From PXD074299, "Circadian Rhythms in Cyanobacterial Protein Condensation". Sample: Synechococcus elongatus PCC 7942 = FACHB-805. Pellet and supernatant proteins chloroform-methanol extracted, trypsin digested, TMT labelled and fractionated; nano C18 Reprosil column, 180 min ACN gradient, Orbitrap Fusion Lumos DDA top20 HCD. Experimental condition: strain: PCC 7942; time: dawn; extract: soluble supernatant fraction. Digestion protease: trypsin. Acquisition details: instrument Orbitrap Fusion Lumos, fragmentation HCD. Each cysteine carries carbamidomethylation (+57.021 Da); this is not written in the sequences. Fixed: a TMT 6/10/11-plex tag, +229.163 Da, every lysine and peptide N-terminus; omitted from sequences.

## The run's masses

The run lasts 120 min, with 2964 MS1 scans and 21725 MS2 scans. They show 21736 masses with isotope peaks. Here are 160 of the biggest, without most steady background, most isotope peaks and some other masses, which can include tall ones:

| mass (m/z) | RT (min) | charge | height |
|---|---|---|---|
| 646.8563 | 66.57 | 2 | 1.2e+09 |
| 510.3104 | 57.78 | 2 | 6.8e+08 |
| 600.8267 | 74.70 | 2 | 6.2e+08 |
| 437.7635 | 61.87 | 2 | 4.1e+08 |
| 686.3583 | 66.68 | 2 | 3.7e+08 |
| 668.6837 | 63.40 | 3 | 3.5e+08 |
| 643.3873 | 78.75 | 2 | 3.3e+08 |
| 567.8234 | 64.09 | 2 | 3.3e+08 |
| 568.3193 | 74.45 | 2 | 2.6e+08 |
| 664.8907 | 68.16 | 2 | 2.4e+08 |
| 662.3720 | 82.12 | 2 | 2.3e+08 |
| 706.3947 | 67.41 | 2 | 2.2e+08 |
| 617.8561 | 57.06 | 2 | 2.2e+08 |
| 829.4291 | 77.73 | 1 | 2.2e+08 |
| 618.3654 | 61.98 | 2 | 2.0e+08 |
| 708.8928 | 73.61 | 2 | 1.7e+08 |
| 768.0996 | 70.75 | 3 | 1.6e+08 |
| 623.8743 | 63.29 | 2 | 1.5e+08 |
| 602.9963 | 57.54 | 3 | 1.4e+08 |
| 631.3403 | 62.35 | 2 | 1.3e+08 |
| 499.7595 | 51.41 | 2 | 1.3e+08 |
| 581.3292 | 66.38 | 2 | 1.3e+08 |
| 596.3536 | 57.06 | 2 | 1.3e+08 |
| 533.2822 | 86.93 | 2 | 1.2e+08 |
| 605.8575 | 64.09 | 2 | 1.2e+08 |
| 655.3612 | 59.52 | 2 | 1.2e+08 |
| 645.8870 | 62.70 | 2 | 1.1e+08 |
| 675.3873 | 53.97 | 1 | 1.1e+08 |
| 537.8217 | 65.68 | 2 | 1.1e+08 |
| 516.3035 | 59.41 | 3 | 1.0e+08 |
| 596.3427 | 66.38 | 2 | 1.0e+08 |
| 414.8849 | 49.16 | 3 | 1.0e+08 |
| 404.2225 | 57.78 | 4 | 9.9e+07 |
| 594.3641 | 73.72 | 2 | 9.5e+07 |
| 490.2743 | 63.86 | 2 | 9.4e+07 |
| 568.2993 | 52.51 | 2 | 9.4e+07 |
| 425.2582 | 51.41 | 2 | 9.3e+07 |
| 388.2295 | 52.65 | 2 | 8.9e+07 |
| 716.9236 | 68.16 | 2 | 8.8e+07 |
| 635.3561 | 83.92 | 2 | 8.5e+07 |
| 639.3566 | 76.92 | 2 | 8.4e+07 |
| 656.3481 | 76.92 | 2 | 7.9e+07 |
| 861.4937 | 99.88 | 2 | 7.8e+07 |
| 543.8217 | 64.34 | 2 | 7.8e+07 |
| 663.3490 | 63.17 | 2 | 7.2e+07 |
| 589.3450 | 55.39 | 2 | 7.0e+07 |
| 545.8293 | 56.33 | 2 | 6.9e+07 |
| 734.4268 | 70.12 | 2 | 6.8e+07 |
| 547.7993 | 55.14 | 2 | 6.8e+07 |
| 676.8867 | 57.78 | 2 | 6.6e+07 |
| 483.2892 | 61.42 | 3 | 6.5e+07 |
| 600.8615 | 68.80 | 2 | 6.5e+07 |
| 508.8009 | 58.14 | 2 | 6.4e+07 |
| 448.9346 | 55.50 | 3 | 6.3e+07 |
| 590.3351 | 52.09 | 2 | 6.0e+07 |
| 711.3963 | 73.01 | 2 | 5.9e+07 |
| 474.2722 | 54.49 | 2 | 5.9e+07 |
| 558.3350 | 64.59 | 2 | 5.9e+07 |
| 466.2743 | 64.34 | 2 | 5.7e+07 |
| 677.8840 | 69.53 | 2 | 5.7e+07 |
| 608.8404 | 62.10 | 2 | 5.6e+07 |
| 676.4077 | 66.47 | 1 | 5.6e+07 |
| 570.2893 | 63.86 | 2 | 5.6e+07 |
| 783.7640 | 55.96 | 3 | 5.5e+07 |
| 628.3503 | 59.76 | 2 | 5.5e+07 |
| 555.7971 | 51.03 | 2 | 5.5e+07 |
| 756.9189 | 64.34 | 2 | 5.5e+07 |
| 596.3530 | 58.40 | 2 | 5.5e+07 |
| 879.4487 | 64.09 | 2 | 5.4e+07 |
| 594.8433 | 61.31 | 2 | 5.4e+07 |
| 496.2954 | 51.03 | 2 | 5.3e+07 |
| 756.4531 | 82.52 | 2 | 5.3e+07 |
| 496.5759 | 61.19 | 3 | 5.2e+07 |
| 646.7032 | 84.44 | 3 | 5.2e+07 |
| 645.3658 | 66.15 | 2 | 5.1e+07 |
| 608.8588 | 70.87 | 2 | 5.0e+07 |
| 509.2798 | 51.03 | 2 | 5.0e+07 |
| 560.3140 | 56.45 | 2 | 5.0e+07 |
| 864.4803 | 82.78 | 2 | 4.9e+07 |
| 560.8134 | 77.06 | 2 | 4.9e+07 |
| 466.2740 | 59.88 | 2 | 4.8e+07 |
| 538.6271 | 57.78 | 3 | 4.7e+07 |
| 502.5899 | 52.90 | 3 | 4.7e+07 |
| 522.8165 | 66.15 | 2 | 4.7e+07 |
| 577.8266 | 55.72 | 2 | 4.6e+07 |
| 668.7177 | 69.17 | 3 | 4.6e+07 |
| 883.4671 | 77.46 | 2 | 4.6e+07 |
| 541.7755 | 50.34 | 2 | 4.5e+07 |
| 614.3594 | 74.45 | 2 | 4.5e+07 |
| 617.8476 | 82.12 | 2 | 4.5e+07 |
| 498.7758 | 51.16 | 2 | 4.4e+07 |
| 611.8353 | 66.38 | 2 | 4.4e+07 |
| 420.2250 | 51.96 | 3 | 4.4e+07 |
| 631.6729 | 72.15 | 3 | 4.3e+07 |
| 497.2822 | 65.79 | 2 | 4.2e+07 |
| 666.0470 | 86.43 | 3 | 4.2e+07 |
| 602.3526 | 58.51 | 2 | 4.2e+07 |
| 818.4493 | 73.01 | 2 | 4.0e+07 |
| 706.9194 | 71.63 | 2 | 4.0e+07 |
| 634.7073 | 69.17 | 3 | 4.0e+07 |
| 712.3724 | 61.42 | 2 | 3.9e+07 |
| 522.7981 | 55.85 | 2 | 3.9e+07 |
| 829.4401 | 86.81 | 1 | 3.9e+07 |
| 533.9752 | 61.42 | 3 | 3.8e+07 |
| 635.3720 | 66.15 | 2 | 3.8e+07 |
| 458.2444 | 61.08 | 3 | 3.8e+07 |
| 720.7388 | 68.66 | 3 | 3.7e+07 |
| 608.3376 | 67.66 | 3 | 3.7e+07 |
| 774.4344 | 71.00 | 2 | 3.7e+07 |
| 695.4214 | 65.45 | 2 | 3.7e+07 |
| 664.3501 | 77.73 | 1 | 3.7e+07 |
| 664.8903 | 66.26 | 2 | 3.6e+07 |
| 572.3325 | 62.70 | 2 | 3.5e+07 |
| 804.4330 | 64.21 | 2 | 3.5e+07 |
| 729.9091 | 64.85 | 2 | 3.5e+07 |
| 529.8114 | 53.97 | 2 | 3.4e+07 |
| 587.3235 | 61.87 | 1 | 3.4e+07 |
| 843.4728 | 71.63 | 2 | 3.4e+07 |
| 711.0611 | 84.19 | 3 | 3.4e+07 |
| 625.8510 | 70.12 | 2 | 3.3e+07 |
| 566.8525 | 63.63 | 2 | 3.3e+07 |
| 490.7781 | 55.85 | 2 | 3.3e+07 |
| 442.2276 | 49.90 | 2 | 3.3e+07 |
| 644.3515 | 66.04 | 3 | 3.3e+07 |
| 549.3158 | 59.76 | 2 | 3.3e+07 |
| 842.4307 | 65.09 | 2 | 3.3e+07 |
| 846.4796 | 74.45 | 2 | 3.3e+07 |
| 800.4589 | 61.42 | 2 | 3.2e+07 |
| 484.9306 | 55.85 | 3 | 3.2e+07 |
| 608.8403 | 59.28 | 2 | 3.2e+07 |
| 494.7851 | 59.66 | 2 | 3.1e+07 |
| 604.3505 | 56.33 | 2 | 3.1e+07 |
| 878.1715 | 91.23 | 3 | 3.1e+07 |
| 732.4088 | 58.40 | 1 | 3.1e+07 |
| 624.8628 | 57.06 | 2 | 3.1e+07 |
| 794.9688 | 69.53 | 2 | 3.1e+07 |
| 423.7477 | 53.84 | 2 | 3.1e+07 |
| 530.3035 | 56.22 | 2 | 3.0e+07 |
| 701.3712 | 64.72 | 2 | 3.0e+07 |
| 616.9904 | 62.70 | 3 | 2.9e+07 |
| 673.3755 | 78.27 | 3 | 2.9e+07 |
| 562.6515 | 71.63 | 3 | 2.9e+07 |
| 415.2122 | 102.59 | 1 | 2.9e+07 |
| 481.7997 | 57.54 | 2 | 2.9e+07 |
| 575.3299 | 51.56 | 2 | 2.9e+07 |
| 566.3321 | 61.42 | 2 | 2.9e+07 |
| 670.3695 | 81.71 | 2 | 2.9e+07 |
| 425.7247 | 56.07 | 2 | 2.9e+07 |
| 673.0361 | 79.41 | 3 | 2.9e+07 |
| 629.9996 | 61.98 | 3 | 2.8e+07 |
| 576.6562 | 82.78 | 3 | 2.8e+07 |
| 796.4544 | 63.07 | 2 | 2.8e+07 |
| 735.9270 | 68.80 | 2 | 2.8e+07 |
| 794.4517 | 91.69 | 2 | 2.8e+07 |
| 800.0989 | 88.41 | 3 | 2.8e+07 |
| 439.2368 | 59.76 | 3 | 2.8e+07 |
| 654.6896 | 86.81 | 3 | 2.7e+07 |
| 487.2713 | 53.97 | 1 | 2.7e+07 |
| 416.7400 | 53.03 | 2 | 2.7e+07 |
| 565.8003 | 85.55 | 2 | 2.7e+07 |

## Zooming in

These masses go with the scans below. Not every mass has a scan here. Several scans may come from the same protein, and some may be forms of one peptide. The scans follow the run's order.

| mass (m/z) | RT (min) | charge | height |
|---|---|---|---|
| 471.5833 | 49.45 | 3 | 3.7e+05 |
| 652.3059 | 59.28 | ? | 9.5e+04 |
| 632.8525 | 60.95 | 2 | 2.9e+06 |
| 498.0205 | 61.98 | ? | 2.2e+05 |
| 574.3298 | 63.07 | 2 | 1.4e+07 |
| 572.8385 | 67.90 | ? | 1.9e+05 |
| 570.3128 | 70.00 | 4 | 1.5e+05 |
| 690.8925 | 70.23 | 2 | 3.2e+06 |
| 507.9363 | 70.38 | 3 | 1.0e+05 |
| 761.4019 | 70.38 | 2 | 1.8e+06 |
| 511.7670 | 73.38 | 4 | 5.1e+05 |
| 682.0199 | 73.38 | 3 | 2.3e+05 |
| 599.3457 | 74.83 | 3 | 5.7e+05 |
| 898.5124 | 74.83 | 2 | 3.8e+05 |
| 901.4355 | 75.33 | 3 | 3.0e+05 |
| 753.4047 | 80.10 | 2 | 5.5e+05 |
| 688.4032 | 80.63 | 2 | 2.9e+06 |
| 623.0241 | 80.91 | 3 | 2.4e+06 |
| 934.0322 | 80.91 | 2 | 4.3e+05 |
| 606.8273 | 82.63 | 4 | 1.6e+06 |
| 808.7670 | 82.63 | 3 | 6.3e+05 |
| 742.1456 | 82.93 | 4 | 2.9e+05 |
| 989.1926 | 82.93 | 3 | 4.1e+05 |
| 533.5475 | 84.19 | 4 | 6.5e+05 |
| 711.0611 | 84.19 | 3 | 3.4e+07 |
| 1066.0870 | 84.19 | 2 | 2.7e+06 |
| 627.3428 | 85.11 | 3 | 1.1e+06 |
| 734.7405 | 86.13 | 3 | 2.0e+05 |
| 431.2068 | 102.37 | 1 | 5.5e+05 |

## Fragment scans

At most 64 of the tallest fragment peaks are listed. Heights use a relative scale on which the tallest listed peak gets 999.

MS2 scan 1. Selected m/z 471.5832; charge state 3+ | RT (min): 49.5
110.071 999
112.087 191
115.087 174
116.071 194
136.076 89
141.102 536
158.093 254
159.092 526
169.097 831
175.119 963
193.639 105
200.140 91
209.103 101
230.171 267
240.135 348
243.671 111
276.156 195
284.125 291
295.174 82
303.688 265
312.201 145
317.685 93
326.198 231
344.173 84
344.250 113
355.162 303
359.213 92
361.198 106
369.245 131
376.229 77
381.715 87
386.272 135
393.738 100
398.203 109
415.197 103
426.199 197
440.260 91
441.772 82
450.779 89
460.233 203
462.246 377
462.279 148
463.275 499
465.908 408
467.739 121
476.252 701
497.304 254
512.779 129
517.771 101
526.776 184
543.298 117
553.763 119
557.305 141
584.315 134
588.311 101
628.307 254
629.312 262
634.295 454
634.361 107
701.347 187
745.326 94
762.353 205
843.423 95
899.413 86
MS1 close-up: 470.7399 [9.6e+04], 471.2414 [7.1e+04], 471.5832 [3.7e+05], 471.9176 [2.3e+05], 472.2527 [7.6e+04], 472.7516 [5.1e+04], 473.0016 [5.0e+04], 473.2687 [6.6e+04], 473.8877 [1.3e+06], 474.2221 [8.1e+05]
Matches:
* RQHQGDTWR | very strong
Annotated peaks: 110.071 Imm-H | 175.119 y1 | 476.252 b6 2+ | 159.092 Imm-W | 634.295 y5 | 465.908 precursor-NH3 3+ | 462.246 y3 | 230.171 cleaved tag | 158.093 y1-NH3 | 497.304 b2-NH3 | 326.198 b3 2+ | 762.353 y6 | 112.087 Imm-R-NH3 | 526.776 b7 2+ | 386.272 b1 | 467.739 b6-NH3 2+ | 634.361 b3-NH3 | 361.198 y2 | 193.639 b1 2+ | 517.771 b7-H2O 2+ | 745.326 y6-NH3 | 317.685 b3-NH3 2+ | 381.715 b4-NH3 2+ | 899.413 y7 | 344.173 y2-NH3

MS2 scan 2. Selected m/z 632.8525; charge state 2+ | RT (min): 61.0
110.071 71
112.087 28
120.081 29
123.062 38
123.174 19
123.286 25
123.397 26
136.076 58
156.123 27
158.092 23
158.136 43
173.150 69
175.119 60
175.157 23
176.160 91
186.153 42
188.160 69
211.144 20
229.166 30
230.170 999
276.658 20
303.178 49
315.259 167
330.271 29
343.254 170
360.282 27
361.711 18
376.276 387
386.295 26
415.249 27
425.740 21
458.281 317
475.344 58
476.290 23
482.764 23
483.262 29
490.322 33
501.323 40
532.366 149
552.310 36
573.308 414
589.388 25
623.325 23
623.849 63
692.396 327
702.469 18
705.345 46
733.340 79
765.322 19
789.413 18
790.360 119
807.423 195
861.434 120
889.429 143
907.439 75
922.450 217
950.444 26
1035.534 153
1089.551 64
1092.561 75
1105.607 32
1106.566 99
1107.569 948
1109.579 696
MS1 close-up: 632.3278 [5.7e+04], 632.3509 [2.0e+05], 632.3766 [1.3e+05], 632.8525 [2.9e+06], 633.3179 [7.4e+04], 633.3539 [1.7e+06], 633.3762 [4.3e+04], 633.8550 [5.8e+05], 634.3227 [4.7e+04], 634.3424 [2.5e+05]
Matches:
* LDDCGVK | very strong
Annotated peaks: 230.170 cleaved tag | 573.308 b3 | 376.276 y1 | 692.396 y4 | 458.281 b2 | 922.450 y6 | 807.423 y5 | 343.254 b1 | 315.259 a1 | 532.366 y3 | 889.429 b6 | 861.434 a6 | 790.360 b5 | 733.340 b4 | 623.849 precursor-H2O 2+ | 475.344 y2 | 705.345 a4 | 789.413 y5-H2O

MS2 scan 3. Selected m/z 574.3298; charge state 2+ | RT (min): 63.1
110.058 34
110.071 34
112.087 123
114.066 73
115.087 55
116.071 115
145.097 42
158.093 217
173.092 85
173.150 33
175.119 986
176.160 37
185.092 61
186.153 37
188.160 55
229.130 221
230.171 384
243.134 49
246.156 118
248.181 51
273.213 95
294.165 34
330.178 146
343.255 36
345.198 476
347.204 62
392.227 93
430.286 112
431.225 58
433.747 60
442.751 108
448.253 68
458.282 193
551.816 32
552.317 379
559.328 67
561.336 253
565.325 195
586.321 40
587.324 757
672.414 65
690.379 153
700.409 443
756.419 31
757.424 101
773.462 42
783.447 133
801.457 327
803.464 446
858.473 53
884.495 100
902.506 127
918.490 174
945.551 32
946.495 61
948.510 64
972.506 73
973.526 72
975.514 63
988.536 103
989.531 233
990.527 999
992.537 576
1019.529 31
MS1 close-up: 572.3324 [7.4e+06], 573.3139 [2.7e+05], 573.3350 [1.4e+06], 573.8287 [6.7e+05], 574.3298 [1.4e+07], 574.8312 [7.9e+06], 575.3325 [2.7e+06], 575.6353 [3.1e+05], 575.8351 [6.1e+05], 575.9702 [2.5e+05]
Matches:
* DIELTTAR | very strong
Annotated peaks: 175.119 y1 | 587.324 b3 | 345.198 b1 | 803.464 y7 | 700.409 b4 | 230.171 cleaved tag | 801.457 b5 | 561.336 y5 | 229.130 y2-NH3 | 158.093 y1-NH3 | 565.325 precursor-H2O 2+ | 458.282 b2 | 690.379 y6 | 330.178 y3-NH3 | 783.447 b5-H2O | 902.506 b6 | 112.087 Imm-R-NH3 | 246.156 y2 | 430.286 a2 | 884.495 b6-H2O | 173.092 int. TA | 448.253 y4 | 559.328 a3 | 672.414 a4 | 347.204 y3 | 431.225 y4-NH3 | 243.134 int. IE | 145.097 int. TA-CO | 773.462 a5

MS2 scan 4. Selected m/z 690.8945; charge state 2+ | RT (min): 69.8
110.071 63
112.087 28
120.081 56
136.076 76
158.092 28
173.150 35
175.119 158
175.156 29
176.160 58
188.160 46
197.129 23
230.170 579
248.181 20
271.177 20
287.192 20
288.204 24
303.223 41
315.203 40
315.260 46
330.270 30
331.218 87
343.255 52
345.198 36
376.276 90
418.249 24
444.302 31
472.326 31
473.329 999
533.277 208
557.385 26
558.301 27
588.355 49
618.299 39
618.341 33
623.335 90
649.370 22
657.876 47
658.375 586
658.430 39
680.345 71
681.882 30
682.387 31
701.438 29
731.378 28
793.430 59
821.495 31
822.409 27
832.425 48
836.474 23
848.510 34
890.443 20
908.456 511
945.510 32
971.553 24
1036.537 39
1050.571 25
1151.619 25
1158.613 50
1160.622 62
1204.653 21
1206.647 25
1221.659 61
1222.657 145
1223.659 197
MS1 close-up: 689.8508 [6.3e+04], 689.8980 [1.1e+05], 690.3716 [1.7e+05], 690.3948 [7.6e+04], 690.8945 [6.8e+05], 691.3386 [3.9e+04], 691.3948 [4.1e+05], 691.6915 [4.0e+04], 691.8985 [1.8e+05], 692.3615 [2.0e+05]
Matches:
* TSN[Deamidated]FLDPK | very strong
Annotated peaks: 473.329 y2 | 230.170 cleaved tag | 908.456 b6 | 533.277 b3 | 376.276 y1 | 331.218 b1 | 680.345 b4 | 793.430 b5 | 120.081 Imm-F | 588.355 y3 | 303.223 a1 | 848.510 y5 | 682.387 precursor-H2O 2+ iso1 | 681.882 precursor-H2O 2+ | 701.438 y4 | 1050.571 y7 | 418.249 b2 | 890.443 b6-H2O

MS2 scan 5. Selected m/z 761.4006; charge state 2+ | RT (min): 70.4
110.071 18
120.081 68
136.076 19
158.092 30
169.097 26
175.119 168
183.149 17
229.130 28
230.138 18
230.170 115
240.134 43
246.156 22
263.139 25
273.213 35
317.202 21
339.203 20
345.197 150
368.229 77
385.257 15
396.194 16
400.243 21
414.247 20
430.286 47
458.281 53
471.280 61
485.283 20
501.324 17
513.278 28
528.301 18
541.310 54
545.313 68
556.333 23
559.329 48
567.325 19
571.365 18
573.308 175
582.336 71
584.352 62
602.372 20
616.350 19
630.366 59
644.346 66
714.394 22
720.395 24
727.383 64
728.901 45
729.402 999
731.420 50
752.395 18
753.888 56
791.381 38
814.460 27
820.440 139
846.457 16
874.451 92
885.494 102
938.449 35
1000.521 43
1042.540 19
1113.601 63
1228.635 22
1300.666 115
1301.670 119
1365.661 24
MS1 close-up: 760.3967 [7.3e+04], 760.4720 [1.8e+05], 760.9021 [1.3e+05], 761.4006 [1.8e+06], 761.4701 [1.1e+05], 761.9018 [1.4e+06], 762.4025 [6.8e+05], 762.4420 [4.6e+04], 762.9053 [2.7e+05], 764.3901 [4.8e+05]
Matches:
* DLDAM[Oxidation]FPAAVAR | very strong
Annotated peaks: 729.402 precursor-CH4SO 2+ | 573.308 b3 | 175.119 y1 | 345.197 b1 | 230.170 cleaved tag | 885.494 y9-CH4SO | 874.451 b6-CH4SO | 545.313 a3 | 120.081 Imm-F | 644.346 b4 | 727.383 b5-CH4SO | 1113.601 y11-CH4SO | 584.352 y6 | 458.281 b2 | 731.420 y7 | 430.286 a2 | 1000.521 y10-CH4SO | 240.134 int. PAA | 791.381 b5 | 938.449 b6 | 158.092 y1-NH3 | 229.130 y2-NH3 | 814.460 y8-CH4SO | 246.156 y2 | 714.394 y7-NH3 | 317.202 a1 | 339.203 int. PAAV | 616.350 a4 | 567.325 y6-NH3 | 1042.540 b8-CH4SO | 752.395 precursor-H2O 2+

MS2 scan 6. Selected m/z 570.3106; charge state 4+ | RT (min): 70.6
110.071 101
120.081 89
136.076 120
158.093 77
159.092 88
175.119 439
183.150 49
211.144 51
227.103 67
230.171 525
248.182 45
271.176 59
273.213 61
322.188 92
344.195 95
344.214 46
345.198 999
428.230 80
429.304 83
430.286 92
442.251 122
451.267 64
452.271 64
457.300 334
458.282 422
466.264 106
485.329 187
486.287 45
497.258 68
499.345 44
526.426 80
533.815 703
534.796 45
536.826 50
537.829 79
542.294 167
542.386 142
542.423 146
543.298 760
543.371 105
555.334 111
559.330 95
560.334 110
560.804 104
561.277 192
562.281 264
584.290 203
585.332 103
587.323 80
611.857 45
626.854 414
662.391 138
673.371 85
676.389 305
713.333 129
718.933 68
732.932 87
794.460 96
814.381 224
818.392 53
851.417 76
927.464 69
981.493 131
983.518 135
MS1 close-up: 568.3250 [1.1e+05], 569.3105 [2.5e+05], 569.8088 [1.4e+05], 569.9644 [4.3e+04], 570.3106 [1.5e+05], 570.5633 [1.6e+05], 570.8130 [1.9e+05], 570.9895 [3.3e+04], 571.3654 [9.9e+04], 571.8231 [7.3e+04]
Matches:
* GAQVLRPDWVLTESANHR | very strong
Annotated peaks: 533.815 b8 2+ | 230.171 cleaved tag | 175.119 y1 | 626.854 b9 2+ | 676.389 b10 2+ | 814.381 y7 | 584.290 y5 | 713.333 y6 | 110.071 Imm-H | 159.092 Imm-W | 732.932 b11 2+ | 158.093 y1-NH3 | 927.464 y8 | 497.258 y4 | 486.287 b3

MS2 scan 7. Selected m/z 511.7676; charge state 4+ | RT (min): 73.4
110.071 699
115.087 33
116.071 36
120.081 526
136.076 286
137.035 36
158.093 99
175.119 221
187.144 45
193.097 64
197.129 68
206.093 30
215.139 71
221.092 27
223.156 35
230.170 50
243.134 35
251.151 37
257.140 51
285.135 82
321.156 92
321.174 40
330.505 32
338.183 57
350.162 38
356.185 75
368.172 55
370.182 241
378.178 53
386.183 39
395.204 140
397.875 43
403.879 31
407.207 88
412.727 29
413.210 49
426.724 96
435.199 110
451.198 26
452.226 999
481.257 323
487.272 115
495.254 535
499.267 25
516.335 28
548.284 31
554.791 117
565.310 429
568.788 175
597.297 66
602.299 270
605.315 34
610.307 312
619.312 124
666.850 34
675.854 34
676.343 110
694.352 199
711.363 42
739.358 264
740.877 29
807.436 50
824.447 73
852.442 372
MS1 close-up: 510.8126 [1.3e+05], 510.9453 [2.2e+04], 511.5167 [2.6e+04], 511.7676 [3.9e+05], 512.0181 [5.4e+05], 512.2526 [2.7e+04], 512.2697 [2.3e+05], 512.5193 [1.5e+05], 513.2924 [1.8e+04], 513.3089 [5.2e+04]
Matches:
* AADDHLHFTLELGGYR | very strong
Annotated peaks: 452.226 y4 | 110.071 Imm-H | 495.254 b7 2+ | 120.081 Imm-F | 565.310 y5 | 852.442 b6 | 610.307 b9-H2O 2+ | 136.076 Imm-Y | 602.299 b4 | 739.358 b5 | 370.182 b5 2+ | 175.119 y1 | 694.352 y6 | 568.788 b8 2+ | 395.204 y3 | 619.312 b9 2+ | 487.272 b3 | 435.199 y4-NH3 | 676.343 y6-H2O | 158.093 y1-NH3 | 426.724 b6 2+ | 321.156 y2-NH3 | 285.135 int. HF | 824.447 a6 | 215.139 int. TL | 197.129 int. TL-H2O | 193.097 int. GY-CO | 338.183 y2 | 368.172 int. HFT-H2O | 378.178 y3-NH3 | 257.140 int. HF-CO | 230.170 cleaved tag | 807.436 y7 | 413.210 b9 3+ | 187.144 int. TL-CO | 711.363 a5 | 386.183 int. HFT | 251.151 int. HL | 223.156 int. HL-CO | 243.134 int. LE | 666.850 b10-H2O 2+ | 675.854 b10 2+ | 330.505 b7 3+ | 548.284 y5-NH3 | 221.092 int. GY | 499.267 int. LHFT

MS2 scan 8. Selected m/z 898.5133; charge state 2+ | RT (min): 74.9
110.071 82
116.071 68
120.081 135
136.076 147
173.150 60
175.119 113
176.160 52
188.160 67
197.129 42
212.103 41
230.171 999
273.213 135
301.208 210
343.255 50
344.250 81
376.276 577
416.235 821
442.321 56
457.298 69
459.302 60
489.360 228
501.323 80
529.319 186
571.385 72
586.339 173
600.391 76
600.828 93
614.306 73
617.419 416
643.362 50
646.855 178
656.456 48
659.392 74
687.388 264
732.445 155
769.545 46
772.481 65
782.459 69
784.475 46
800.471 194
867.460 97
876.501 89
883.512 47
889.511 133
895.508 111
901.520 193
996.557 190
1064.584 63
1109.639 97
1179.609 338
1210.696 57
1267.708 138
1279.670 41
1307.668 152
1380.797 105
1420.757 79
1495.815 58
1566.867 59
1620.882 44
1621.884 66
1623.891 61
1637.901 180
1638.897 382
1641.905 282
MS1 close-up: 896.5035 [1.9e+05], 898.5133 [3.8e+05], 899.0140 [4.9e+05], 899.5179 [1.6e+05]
Matches:
* ADLGTLTYDQIK | very strong
Annotated peaks: 230.171 cleaved tag | 416.235 b2 | 376.276 y1 | 617.419 y3 | 1179.609 b9 | 687.388 b5 | 489.360 y2 | 301.208 b1 | 800.471 b6 | 901.520 b7 | 996.557 y6 | 529.319 b3 | 586.339 b4 | 732.445 y4 | 1307.668 b10 | 136.076 Imm-Y | 1267.708 y9 | 273.213 a1 | 889.511 precursor-H2O 2+ | 895.508 y5 | 1380.797 y10 | 1109.639 y7 | 501.323 a3 | 1420.757 b11 | 600.391 y3-NH3 | 659.392 a5 | 782.459 b6-H2O | 772.481 a6 | 1064.584 b8 | 1495.815 y11 | 1210.696 y8 | 883.512 b7-H2O | 1279.670 a10

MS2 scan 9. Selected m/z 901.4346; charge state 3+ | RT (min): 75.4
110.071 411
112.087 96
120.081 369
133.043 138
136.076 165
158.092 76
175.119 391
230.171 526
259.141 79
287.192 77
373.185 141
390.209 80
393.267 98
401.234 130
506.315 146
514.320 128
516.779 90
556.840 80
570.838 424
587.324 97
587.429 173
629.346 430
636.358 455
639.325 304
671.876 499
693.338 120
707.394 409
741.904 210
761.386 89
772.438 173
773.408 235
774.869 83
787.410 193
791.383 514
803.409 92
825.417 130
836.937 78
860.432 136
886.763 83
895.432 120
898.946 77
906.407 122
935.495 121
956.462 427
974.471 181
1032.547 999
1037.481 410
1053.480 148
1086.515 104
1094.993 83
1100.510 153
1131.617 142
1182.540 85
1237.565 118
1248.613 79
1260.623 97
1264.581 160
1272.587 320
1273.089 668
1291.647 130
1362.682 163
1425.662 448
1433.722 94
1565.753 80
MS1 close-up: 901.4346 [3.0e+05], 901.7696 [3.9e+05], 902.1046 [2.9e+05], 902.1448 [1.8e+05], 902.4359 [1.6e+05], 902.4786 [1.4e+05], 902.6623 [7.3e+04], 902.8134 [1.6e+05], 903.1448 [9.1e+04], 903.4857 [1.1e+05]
Matches:
* GNLDSSGNFRPFQFDCQLNTR | very strong
Annotated peaks: 230.171 cleaved tag | 791.383 y6 | 1425.662 y11 | 629.346 b4 | 956.462 b15 2+ | 1037.481 y17 2+ | 175.119 y1 | 120.081 Imm-F | 639.325 b10 2+ | 974.471 b8 | 1100.510 b17 2+ | 1053.480 y8 | 373.185 y3-NH3 | 133.043 Imm-C(cam) | 860.432 b7 | 401.234 b2 | 825.417 b13 2+ | 514.320 b3 | 906.407 y7 | 895.432 precursor-H2O 3+ | 1260.623 b10-NH3 | 112.087 Imm-R-NH3 | 803.409 b6 | 761.386 b12 2+ | 1094.993 y18 2+ | 390.209 y3 | 259.141 y2-NH3 | 287.192 b1 | 898.946 b14 2+ | 158.092 y1-NH3

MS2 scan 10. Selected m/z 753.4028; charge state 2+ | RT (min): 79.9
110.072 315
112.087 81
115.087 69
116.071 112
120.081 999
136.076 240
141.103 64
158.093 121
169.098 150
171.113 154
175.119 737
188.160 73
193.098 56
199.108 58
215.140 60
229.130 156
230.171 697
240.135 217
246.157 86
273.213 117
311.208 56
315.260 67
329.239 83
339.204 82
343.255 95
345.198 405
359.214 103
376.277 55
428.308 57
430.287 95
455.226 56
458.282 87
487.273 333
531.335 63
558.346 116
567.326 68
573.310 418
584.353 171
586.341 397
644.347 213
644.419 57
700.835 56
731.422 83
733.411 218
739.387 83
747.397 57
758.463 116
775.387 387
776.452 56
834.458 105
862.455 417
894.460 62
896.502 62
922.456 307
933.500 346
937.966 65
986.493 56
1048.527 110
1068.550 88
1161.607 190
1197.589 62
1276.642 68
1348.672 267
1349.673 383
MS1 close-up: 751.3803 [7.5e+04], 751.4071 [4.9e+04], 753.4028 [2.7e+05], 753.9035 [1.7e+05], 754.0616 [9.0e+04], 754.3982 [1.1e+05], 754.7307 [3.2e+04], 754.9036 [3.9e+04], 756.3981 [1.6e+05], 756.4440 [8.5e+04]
Against scan 5, this peptide measures about 16.00 Da lighter. The peaks in common include scan 5's b1, b2, b3, b4, y1, y2, y6 and y7. Moved by the same mass: that scan's b5 to 775.387, b6 to 922.456.
Matches:
* DLDAMFPAAVAR | very strong
Annotated peaks: 120.081 Imm-F | 175.119 y1 | 230.171 cleaved tag | 573.310 b3 | 862.455 y8 | 345.198 b1 | 775.387 b5 | 933.500 y9 | 922.456 b6 | 240.135 int. PAA | 644.347 b4 | 584.353 y6 | 229.130 y2-NH3 | 171.113 int. AV | 169.098 int. PA | 158.093 y1-NH3 | 1048.527 y10 | 430.287 a2 | 458.282 b2 | 246.157 y2 | 731.422 y7 | 339.204 int. PAAV | 112.087 Imm-R-NH3 | 567.326 y6-NH3 | 141.103 int. PA-CO | 894.460 a6 | 747.397 a5

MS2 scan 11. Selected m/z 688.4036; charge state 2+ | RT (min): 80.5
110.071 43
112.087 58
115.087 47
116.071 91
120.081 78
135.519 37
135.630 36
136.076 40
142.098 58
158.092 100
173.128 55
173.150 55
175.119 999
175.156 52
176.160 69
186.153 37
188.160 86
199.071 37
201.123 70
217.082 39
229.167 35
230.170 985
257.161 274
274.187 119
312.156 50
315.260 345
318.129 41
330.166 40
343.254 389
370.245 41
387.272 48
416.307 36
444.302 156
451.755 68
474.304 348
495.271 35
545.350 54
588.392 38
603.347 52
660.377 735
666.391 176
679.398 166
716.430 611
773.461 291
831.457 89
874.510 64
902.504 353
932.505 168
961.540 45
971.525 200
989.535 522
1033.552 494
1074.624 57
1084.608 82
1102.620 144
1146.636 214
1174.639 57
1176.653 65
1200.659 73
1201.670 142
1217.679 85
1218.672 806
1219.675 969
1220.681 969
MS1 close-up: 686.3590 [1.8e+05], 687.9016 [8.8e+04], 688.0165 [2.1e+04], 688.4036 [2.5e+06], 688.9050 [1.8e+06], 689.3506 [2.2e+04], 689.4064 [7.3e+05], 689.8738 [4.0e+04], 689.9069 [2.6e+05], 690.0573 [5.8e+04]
Matches:
* LTTDLESIVR | very strong
Annotated peaks: 175.119 y1 | 230.170 cleaved tag | 660.377 b4 | 716.430 y6 | 989.535 b7 | 1033.552 y9 | 343.254 b1 | 902.504 b6 | 474.304 y4 | 315.260 a1 | 773.461 b5 | 257.161 y2-NH3 | 971.525 b7-H2O | 932.505 y8 | 679.398 precursor-H2O 2+ | 444.302 b2 | 1102.620 b8 | 274.187 y2 | 158.092 y1-NH3 | 831.457 y7 | 1084.608 b8-H2O | 201.123 int. SI | 874.510 a6 | 112.087 Imm-R-NH3 | 1074.624 a8 | 173.128 int. SI-CO | 545.350 b3 | 603.347 y5 | 312.156 int. TDL-H2O | 387.272 y3 | 961.540 a7 | 370.245 y3-NH3 | 318.129 int. TTD | 330.166 int. TDL | 217.082 int. TD | 199.071 int. TD-H2O | 416.307 a2

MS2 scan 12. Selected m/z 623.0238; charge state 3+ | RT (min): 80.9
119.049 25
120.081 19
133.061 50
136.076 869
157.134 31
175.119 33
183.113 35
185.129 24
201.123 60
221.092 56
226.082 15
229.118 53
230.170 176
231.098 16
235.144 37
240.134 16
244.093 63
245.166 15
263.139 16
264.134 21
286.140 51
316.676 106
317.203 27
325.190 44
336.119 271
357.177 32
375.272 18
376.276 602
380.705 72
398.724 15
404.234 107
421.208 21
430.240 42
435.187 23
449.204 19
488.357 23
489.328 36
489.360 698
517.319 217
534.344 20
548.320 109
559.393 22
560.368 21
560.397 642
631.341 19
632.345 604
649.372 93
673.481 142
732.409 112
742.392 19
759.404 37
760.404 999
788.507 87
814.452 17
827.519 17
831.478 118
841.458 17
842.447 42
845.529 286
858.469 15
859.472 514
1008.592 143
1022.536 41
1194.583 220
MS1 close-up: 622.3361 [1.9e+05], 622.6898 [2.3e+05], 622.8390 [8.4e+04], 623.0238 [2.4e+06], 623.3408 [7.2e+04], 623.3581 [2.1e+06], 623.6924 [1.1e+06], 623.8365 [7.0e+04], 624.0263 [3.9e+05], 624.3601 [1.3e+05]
Matches:
* SSLDQVYGDLALK | very strong
Annotated peaks: 760.404 b5 | 136.076 Imm-Y | 489.360 y2 | 560.397 y3 | 632.345 b4 | 376.276 y1 | 859.472 b6 | 845.529 y6 | 336.119 int. YGD | 1194.583 b9 | 517.319 b3 | 230.170 cleaved tag | 1008.592 y7 | 673.481 y4 | 831.478 a6 | 732.409 a5 | 404.234 b2 | 788.507 y5 | 244.093 int. DQ | 201.123 int. SL | 221.092 int. YG | 229.118 int. LD | 286.140 int. GDL | 842.447 b6-NH3 | 1022.536 b7 | 235.144 int. VY-CO | 489.328 a3 | 183.113 int. SL-H2O | 357.177 int. LDQ | 157.134 int. LA-CO | 317.203 b1 | 185.129 int. LA | 435.187 int. VYGD | 449.204 int. YGDL | 742.392 b5-H2O | 827.519 y6-H2O | 841.458 b6-H2O | 263.139 int. VY

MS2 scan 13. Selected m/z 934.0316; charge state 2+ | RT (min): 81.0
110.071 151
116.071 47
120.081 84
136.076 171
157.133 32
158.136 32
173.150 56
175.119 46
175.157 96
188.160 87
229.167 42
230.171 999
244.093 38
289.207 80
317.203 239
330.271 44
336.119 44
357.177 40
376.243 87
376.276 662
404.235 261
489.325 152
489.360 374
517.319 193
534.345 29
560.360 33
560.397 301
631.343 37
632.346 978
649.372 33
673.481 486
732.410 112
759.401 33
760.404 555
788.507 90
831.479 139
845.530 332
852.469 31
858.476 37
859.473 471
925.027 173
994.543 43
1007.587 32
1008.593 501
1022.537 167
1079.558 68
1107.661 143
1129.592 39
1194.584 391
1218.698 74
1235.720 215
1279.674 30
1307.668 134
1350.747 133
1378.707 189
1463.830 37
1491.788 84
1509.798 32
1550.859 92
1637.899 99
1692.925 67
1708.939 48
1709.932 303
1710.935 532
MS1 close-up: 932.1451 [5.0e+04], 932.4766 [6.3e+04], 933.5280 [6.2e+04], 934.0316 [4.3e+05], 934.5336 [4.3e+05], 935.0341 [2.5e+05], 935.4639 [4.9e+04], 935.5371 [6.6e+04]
Same neutral mass as scan 12, in a different charge state and at about the same time. The peaks in common include that scan's b9, y1, y2, y3, y4, y5, y6 and y7.
Matches:
* SSLDQVYGDLALK | very strong
Annotated peaks: 230.171 cleaved tag | 632.346 b4 | 376.276 y1 | 760.404 b5 | 1008.593 y7 | 673.481 y4 | 859.473 b6 | 1194.584 b9 | 489.360 y2 | 845.530 y6 | 560.397 y3 | 404.235 b2 | 317.203 b1 | 1235.720 y9 | 517.319 b3 | 1378.707 b11 | 925.027 precursor-H2O 2+ | 136.076 Imm-Y | 1022.537 b7 | 489.325 a3 | 1107.661 y8 | 831.479 a6 | 1307.668 b10 | 1350.747 y10 | 732.410 a5 | 1550.859 y12 | 788.507 y5 | 376.243 a2 | 1491.788 b12 | 289.207 a1 | 1218.698 y9-NH3 | 1079.558 b8 | 336.119 int. YGD | 994.543 a7 | 357.177 int. LDQ | 244.093 int. DQ | 1463.830 y11 | 1279.674 a10

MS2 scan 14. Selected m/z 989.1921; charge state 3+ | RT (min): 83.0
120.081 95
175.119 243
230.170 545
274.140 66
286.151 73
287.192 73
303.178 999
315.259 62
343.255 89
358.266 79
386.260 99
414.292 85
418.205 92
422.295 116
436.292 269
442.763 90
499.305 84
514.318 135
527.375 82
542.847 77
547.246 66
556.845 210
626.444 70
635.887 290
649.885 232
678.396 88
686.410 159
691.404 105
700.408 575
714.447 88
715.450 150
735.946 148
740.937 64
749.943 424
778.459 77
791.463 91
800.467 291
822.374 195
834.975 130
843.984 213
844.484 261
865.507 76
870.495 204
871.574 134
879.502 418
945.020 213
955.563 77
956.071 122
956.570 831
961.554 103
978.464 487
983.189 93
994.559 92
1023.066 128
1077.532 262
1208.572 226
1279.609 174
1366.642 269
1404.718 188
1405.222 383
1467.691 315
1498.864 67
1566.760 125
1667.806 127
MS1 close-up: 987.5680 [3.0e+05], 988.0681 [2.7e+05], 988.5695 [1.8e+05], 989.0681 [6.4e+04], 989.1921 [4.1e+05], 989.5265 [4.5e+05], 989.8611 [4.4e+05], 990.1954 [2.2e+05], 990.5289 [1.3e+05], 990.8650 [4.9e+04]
Matches:
* GVQKPGSWTVTSAMVGVFQEDQR | very strong
Annotated peaks: 303.178 y2 | 700.408 b9 2+ | 230.170 cleaved tag | 978.464 y8 | 749.943 b10 2+ | 879.502 b13 2+ | 1467.691 y13 | 800.467 b11 2+ | 436.292 b4 2+ | 1366.642 y12 | 1077.532 y9 | 844.484 b12 2+ iso1 | 175.119 y1 | 649.885 b8 2+ | 1208.572 y10 | 945.020 b14 2+ | 843.984 b12 2+ | 556.845 b7 2+ | 870.495 b13-H2O 2+ | 822.374 y6 | 1279.609 y11 | 514.318 b3 | 871.574 b4 | 834.975 b12-H2O 2+ | 1023.066 b16 2+ | 1667.806 y15 | 1566.760 y14 | 691.404 b9-H2O 2+ | 386.260 b2 | 120.081 Imm-F | 983.189 precursor-H2O 3+ | 994.559 b15 2+ | 418.205 y3 | 791.463 b11-H2O 2+ | 358.266 a2 | 287.192 b1 | 286.151 y2-NH3 | 547.246 y4 | 740.937 b10-H2O 2+

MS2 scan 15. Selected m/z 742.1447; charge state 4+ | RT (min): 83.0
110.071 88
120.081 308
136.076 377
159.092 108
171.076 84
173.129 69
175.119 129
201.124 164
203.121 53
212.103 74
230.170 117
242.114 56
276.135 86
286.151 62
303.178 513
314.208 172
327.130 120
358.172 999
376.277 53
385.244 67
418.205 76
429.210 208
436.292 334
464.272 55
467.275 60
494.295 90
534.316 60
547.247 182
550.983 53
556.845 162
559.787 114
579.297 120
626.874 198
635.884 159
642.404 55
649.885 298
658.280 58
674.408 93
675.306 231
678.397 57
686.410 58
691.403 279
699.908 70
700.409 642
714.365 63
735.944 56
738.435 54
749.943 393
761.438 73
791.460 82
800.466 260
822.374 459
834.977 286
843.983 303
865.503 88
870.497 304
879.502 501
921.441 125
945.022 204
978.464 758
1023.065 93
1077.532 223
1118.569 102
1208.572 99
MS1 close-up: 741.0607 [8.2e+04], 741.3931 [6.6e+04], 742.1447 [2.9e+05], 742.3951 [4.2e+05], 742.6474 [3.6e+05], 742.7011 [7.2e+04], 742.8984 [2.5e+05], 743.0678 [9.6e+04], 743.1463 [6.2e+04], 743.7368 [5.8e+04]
The same neutral mass as scan 14, at another charge and at about the same time. Recurring here: that scan's y1, y2, y3, y4, y6, y8, y9 and y10.
Matches:
* GVQKPGSWTVTSAMVGVFQEDQR | very strong
Annotated peaks: 978.464 y8 | 700.409 b9 2+ | 303.178 y2 | 879.502 b13 2+ | 822.374 y6 | 749.943 b10 2+ | 436.292 b4 2+ | 120.081 Imm-F | 870.497 b13-H2O 2+ | 843.983 b12 2+ | 649.885 b8 2+ | 834.977 b12-H2O 2+ | 691.403 b9-H2O 2+ | 800.466 b11 2+ | 675.306 y5 | 1077.532 y9 | 945.022 b14 2+ | 547.247 y4 | 201.124 int. TV | 556.845 b7 2+ | 175.119 y1 | 921.441 y7 | 230.170 cleaved tag | 159.092 Imm-W | 1208.572 y10 | 1023.065 b16 2+ | 276.135 int. FQ | 791.460 b11-H2O 2+ | 418.205 y3 | 173.129 int. TV-CO | 286.151 y2-NH3 | 658.280 y5-NH3 | 242.114 int. PGS

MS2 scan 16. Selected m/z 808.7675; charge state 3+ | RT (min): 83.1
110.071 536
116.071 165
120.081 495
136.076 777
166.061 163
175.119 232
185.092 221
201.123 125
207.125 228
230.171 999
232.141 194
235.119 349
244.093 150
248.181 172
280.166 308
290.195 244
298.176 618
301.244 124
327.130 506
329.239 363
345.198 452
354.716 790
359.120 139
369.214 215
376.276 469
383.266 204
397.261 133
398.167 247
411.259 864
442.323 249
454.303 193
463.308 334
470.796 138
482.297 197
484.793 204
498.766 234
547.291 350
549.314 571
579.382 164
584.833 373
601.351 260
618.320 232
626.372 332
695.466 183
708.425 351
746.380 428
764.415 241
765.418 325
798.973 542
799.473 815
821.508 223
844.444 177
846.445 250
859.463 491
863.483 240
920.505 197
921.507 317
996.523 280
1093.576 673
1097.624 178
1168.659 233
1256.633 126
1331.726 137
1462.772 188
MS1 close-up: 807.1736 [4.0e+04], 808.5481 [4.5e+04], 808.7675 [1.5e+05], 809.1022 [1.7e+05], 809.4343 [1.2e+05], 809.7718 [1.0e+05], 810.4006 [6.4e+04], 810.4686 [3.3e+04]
Matches:
* VLHELFEAYPHLQAVSEGR | very strong
Annotated peaks: 230.171 cleaved tag | 411.259 b5 2+ | 354.716 b4 2+ | 136.076 Imm-Y | 1093.576 y10 | 549.314 b7 2+ | 110.071 Imm-H | 120.081 Imm-F | 859.463 y8 | 746.380 y7 | 584.833 b8 2+ | 329.239 b1 | 708.425 b4 | 235.119 int. PH | 996.523 y9 | 442.323 b2 | 290.195 b3 2+ | 498.766 y9 2+ | 1168.659 b8 | 175.119 y1 | 618.320 y6 | 207.125 int. PH-CO | 821.508 b5 | 484.793 b6 2+ | 232.141 y2 | 1097.624 b7 | 579.382 b3 | 1331.726 b9 | 1256.633 y11 | 301.244 a1

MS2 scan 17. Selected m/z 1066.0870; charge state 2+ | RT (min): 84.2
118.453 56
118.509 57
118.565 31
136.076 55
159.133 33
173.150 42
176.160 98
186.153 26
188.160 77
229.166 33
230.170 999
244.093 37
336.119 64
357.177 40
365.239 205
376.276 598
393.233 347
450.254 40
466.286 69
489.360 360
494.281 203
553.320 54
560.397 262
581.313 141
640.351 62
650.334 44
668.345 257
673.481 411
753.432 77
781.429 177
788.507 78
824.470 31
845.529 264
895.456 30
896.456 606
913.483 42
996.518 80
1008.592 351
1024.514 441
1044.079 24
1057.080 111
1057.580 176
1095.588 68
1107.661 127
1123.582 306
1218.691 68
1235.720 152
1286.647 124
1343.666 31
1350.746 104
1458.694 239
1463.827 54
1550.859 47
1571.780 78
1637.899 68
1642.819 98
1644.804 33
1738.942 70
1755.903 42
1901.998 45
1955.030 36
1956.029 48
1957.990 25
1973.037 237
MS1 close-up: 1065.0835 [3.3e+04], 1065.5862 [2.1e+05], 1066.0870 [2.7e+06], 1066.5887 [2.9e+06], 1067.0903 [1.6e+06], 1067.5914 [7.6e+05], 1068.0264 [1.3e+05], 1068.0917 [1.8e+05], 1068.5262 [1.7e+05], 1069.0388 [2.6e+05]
Compared with scan 12, the neutral mass is about 264.11 Da heavier. The peaks in common include scan 12's y1, y2, y3, y4, y5, y6 and y7. Moved by the same mass: that scan's b1 to 581.313 (b3 here), b2 to 668.345 (b4 here), b3 to 781.429 (b5 here), b4 to 896.456 (b6 here), b5 to 1024.514 (b7 here).
Matches:
* YTSSLDQVYGDLALK | very strong
Annotated peaks: 230.170 cleaved tag | 896.456 b6 | 376.276 y1 | 1024.514 b7 | 673.481 y4 | 489.360 y2 | 1008.592 y7 | 393.233 b1 | 1123.582 b8 | 845.529 y6 | 560.397 y3 | 668.345 b4 | 1458.694 b11 | 365.239 a1 | 494.281 b2 | 781.429 b5 | 1057.580 precursor-NH3 2+ | 1235.720 y9 | 581.313 b3 | 1107.661 y8 | 1286.647 b9 | 1057.080 precursor-H2O 2+ | 1350.746 y10 | 1642.819 b13 | 996.518 a7 | 788.507 y5 | 1571.780 b12 | 753.432 a5 | 1738.942 y14 | 466.286 a2 | 1095.588 a8 | 1218.691 y9-NH3 | 1637.899 y13 | 336.119 int. YGD | 640.351 a4 | 136.076 Imm-Y | 1463.827 y11 | 553.320 a3 | 1550.859 y12 | 650.334 b4-H2O | 1755.903 b14 | 357.177 int. LDQ | 244.093 int. DQ | 1343.666 b10

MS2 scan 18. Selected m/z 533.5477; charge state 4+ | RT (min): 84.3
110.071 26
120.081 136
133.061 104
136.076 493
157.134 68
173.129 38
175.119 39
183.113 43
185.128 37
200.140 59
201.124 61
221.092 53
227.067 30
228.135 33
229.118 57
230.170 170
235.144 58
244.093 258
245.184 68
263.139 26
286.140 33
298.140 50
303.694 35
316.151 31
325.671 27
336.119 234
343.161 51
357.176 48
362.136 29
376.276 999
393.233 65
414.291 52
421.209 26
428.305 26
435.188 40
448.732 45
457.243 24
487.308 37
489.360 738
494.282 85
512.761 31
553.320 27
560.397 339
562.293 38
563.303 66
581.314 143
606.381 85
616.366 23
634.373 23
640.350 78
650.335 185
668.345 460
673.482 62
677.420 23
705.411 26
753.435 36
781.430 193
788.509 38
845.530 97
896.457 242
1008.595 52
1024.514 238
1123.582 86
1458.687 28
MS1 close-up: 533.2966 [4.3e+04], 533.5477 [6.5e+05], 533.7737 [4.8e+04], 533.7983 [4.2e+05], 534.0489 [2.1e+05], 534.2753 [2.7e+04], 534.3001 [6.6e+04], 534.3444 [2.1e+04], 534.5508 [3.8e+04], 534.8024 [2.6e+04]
The same neutral mass as scan 17, in a different charge state and at about the same time. The peaks in common include that scan's b11, y1, y2, y3, y4, y5, y6 and y7.
Matches:
* YTSSLDQVYGDLALK | very strong
Annotated peaks: 376.276 y1 | 489.360 y2 | 136.076 Imm-Y | 668.345 b4 | 560.397 y3 | 244.093 int. DQ | 896.457 b6 | 1024.514 b7 | 336.119 int. YGD | 781.430 b5 | 650.335 b4-H2O | 230.170 cleaved tag | 581.314 b3 | 845.530 y6 | 1123.582 b8 | 494.282 b2 | 640.350 a4 | 157.134 int. LA-CO | 245.184 y2 2+ | 563.303 b3-H2O | 393.233 b1 | 673.482 y4 | 201.124 int. SL | 200.140 int. QV-CO | 235.144 int. VY-CO | 229.118 int. LD | 221.092 int. YG | 1008.595 y7 | 343.161 int. DQV | 298.140 int. SLD-H2O | 357.176 int. LDQ | 183.113 int. SL-H2O | 435.188 int. VYGD | 788.509 y5 | 173.129 int. SL-CO | 185.128 int. LA | 753.435 a5 | 286.140 int. GDL | 228.135 int. QV | 316.151 int. SLD | 1458.687 b11 | 553.320 a3 | 263.139 int. VY

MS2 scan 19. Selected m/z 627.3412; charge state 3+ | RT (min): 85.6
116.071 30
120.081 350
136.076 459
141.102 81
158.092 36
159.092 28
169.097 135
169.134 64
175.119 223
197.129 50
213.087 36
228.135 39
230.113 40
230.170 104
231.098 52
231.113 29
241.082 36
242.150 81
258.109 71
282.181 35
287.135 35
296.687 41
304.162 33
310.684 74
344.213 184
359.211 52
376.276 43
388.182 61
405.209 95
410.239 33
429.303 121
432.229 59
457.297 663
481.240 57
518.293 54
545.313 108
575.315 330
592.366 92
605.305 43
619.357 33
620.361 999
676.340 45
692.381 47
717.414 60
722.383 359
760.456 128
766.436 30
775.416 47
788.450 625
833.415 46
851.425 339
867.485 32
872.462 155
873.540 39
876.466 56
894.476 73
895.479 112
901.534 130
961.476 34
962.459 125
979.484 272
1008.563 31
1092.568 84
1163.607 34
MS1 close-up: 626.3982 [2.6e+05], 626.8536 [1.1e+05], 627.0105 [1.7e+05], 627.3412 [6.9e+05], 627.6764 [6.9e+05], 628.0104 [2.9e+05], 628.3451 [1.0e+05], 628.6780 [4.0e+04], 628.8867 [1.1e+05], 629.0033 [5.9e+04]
Matches:
* NLYPALQEFGLTER | very strong
Annotated peaks: 620.361 b3 | 457.297 b2 | 788.450 b5 | 136.076 Imm-Y | 722.383 y6 | 120.081 Imm-F | 851.425 y7 | 575.315 y5 | 979.484 y8 | 175.119 y1 | 344.213 b1 | 169.097 int. PA | 901.534 b6 | 760.456 a5 | 962.459 y8-NH3 | 429.303 a2 | 230.170 cleaved tag | 405.209 y3 | 592.366 a3 | 1092.568 y9 | 242.150 int. LQ | 141.102 int. PA-CO | 258.109 int. QE | 388.182 y3-NH3 | 717.414 b4 | 481.240 y8-H2O 2+ | 518.293 y4 | 231.098 int. TE | 833.415 y7-H2O | 230.113 int. QE-CO | 873.540 a6 | 213.087 int. TE-H2O | 158.092 y1-NH3 | 282.181 int. PAL | 287.135 y2-NH3 | 1163.607 y10 | 961.476 y8-H2O | 410.239 int. PALQ | 304.162 y2
Likely co-fragmented peptide: SDLFTTIPVAPEGFR (3+), giving 432.229 b2 | 545.313 b3 | 605.305 y5 | 676.340 y6 | 692.381 b4 | 775.416 y7 | 872.462 y8 | 894.476 b6

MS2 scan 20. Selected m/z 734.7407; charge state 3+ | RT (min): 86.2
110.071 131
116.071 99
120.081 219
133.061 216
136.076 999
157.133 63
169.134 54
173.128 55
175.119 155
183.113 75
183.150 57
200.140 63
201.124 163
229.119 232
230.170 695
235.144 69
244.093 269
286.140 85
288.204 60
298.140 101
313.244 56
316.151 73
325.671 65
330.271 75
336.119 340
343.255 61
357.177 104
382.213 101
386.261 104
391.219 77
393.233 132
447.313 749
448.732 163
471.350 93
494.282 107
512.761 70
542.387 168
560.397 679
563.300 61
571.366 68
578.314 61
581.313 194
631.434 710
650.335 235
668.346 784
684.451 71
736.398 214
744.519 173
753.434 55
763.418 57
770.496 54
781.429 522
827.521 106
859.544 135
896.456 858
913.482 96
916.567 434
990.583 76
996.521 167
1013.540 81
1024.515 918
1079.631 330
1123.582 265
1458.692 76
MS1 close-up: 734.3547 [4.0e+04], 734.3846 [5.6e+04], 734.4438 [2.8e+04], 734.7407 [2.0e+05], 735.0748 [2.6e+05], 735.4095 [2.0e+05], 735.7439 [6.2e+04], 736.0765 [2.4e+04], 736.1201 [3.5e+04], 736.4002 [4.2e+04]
Relative to scan 18, this peptide measures about 71.04 Da heavier. Recurring here: that scan's b2, b3, b4, b5, b6, b7, b8 and b11. Shifted by that mass: that scan's y1 to 447.313 (y2 here), y2 to 560.397 (y3 here), y3 to 631.434 (y4 here), y4 to 744.519 (y5 here), y5 to 859.544 (y6 here).
Matches:
* YTSSLDQVYGDLALKA | very strong
Annotated peaks: 136.076 Imm-Y | 1024.515 b7 | 896.456 b6 | 668.346 b4 | 447.313 y2 | 631.434 y4 | 230.170 cleaved tag | 560.397 y3 | 781.429 b5 | 916.567 y7 | 336.119 int. YGD | 1079.631 y8 | 244.093 int. DQ | 1123.582 b8 | 650.335 b4-H2O | 229.119 int. LD | 581.313 b3 | 744.519 y5 | 542.387 y3-H2O | 996.521 a7 | 201.124 int. SL | 859.544 y6 | 393.233 b1 | 494.282 b2 | 357.177 int. LDQ | 298.140 int. SLD-H2O | 471.350 int. LK | 286.140 int. GDL | 1458.692 b11 | 183.113 int. SL-H2O | 316.151 int. SLD | 563.300 b3-H2O | 763.418 b5-H2O | 173.128 int. SL-CO | 753.434 a5

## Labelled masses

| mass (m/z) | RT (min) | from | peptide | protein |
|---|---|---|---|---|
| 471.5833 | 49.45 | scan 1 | RQHQGDTWR | Homoserine dehydrogenase (Q31LE9) |
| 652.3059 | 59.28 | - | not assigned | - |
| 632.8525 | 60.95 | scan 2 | LDDCGVK | Nitrate reductase associated protein (Q31PQ6) |
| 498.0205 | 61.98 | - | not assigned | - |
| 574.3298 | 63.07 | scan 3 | DIELTTAR | prfA |
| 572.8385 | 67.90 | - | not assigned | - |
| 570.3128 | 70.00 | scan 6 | GAQVLRPDWVLTESANHR | chorismate mutase (Q31LX4) |
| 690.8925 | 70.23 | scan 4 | TSN[Deamidated]FLDPK | psbO |
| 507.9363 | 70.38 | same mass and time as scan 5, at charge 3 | DLDAM[Oxidation]FPAAVAR | chorismate mutase (Q31LX4) |
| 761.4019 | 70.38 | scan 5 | DLDAM[Oxidation]FPAAVAR | chorismate mutase (Q31LX4) |
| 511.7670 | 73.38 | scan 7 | AADDHLHFTLELGGYR | Single-stranded nucleic acid binding R3H (Q31MS1) |
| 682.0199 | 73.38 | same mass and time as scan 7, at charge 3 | AADDHLHFTLELGGYR | Single-stranded nucleic acid binding R3H (Q31MS1) |
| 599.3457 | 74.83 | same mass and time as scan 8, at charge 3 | ADLGTLTYDQIK | psbO |
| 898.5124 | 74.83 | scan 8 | ADLGTLTYDQIK | psbO |
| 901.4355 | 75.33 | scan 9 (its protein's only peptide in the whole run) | GNLDSSGNFRPFQFDCQLNTR | Uncharacterized protein (Q31R65) (rests on one peptide) |
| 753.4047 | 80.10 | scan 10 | DLDAMFPAAVAR | chorismate mutase (Q31LX4) |
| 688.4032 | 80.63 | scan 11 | LTTDLESIVR | Homoserine dehydrogenase (Q31LE9) |
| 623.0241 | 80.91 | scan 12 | SSLDQVYGDLALK | psbO |
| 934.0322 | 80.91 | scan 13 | SSLDQVYGDLALK | psbO |
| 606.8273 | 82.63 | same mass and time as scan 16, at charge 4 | VLHELFEAYPHLQAVSEGR | Single-stranded nucleic acid binding R3H (Q31MS1) |
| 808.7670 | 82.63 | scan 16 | VLHELFEAYPHLQAVSEGR | Single-stranded nucleic acid binding R3H (Q31MS1) |
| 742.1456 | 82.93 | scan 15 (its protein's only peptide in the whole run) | GVQKPGSWTVTSAMVGVFQEDQR | folE (rests on one peptide) |
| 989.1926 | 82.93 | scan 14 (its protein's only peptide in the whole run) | GVQKPGSWTVTSAMVGVFQEDQR | folE (rests on one peptide) |
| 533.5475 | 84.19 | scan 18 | YTSSLDQVYGDLALK | psbO |
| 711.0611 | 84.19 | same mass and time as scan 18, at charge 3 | YTSSLDQVYGDLALK | psbO |
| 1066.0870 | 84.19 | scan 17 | YTSSLDQVYGDLALK | psbO |
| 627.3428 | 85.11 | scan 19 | NLYPALQEFGLTER | Nitrate reductase associated protein (Q31PQ6) |
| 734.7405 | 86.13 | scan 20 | YTSSLDQVYGDLALKA | psbO |
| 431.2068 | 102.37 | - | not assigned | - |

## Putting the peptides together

- Scans 1 and 11: 2 peptides of Homoserine dehydrogenase (Synpcc7942_2090, Q31LE9). These scans cover residues 70-79 and 264-272 of its 445 residues.
- Scans 2 and 19: 2 peptides of Nitrate reductase associated protein (Synpcc7942_0933, Q31PQ6). These scans cover residues 40-46 and 152-165 of its 171 residues.
- Scans 4, 8, 12, 13, 17, 18 and 20: 5 peptides of Photosystem II extrinsic protein O (psbO, P11472). These scans cover residues 28-39, 102-117 and 181-188 of its 277 residues.
- Scans 5, 6 and 10: 2 peptides of chorismate mutase (Synpcc7942_1915, Q31LX4). These scans cover residues 54-65 and 113-130 of its 130 residues.
- Scans 7 and 16: 2 peptides of Single-stranded nucleic acid binding R3H (Synpcc7942_1618, Q31MS1). These scans cover residues 84-99 and 136-154 of its 168 residues.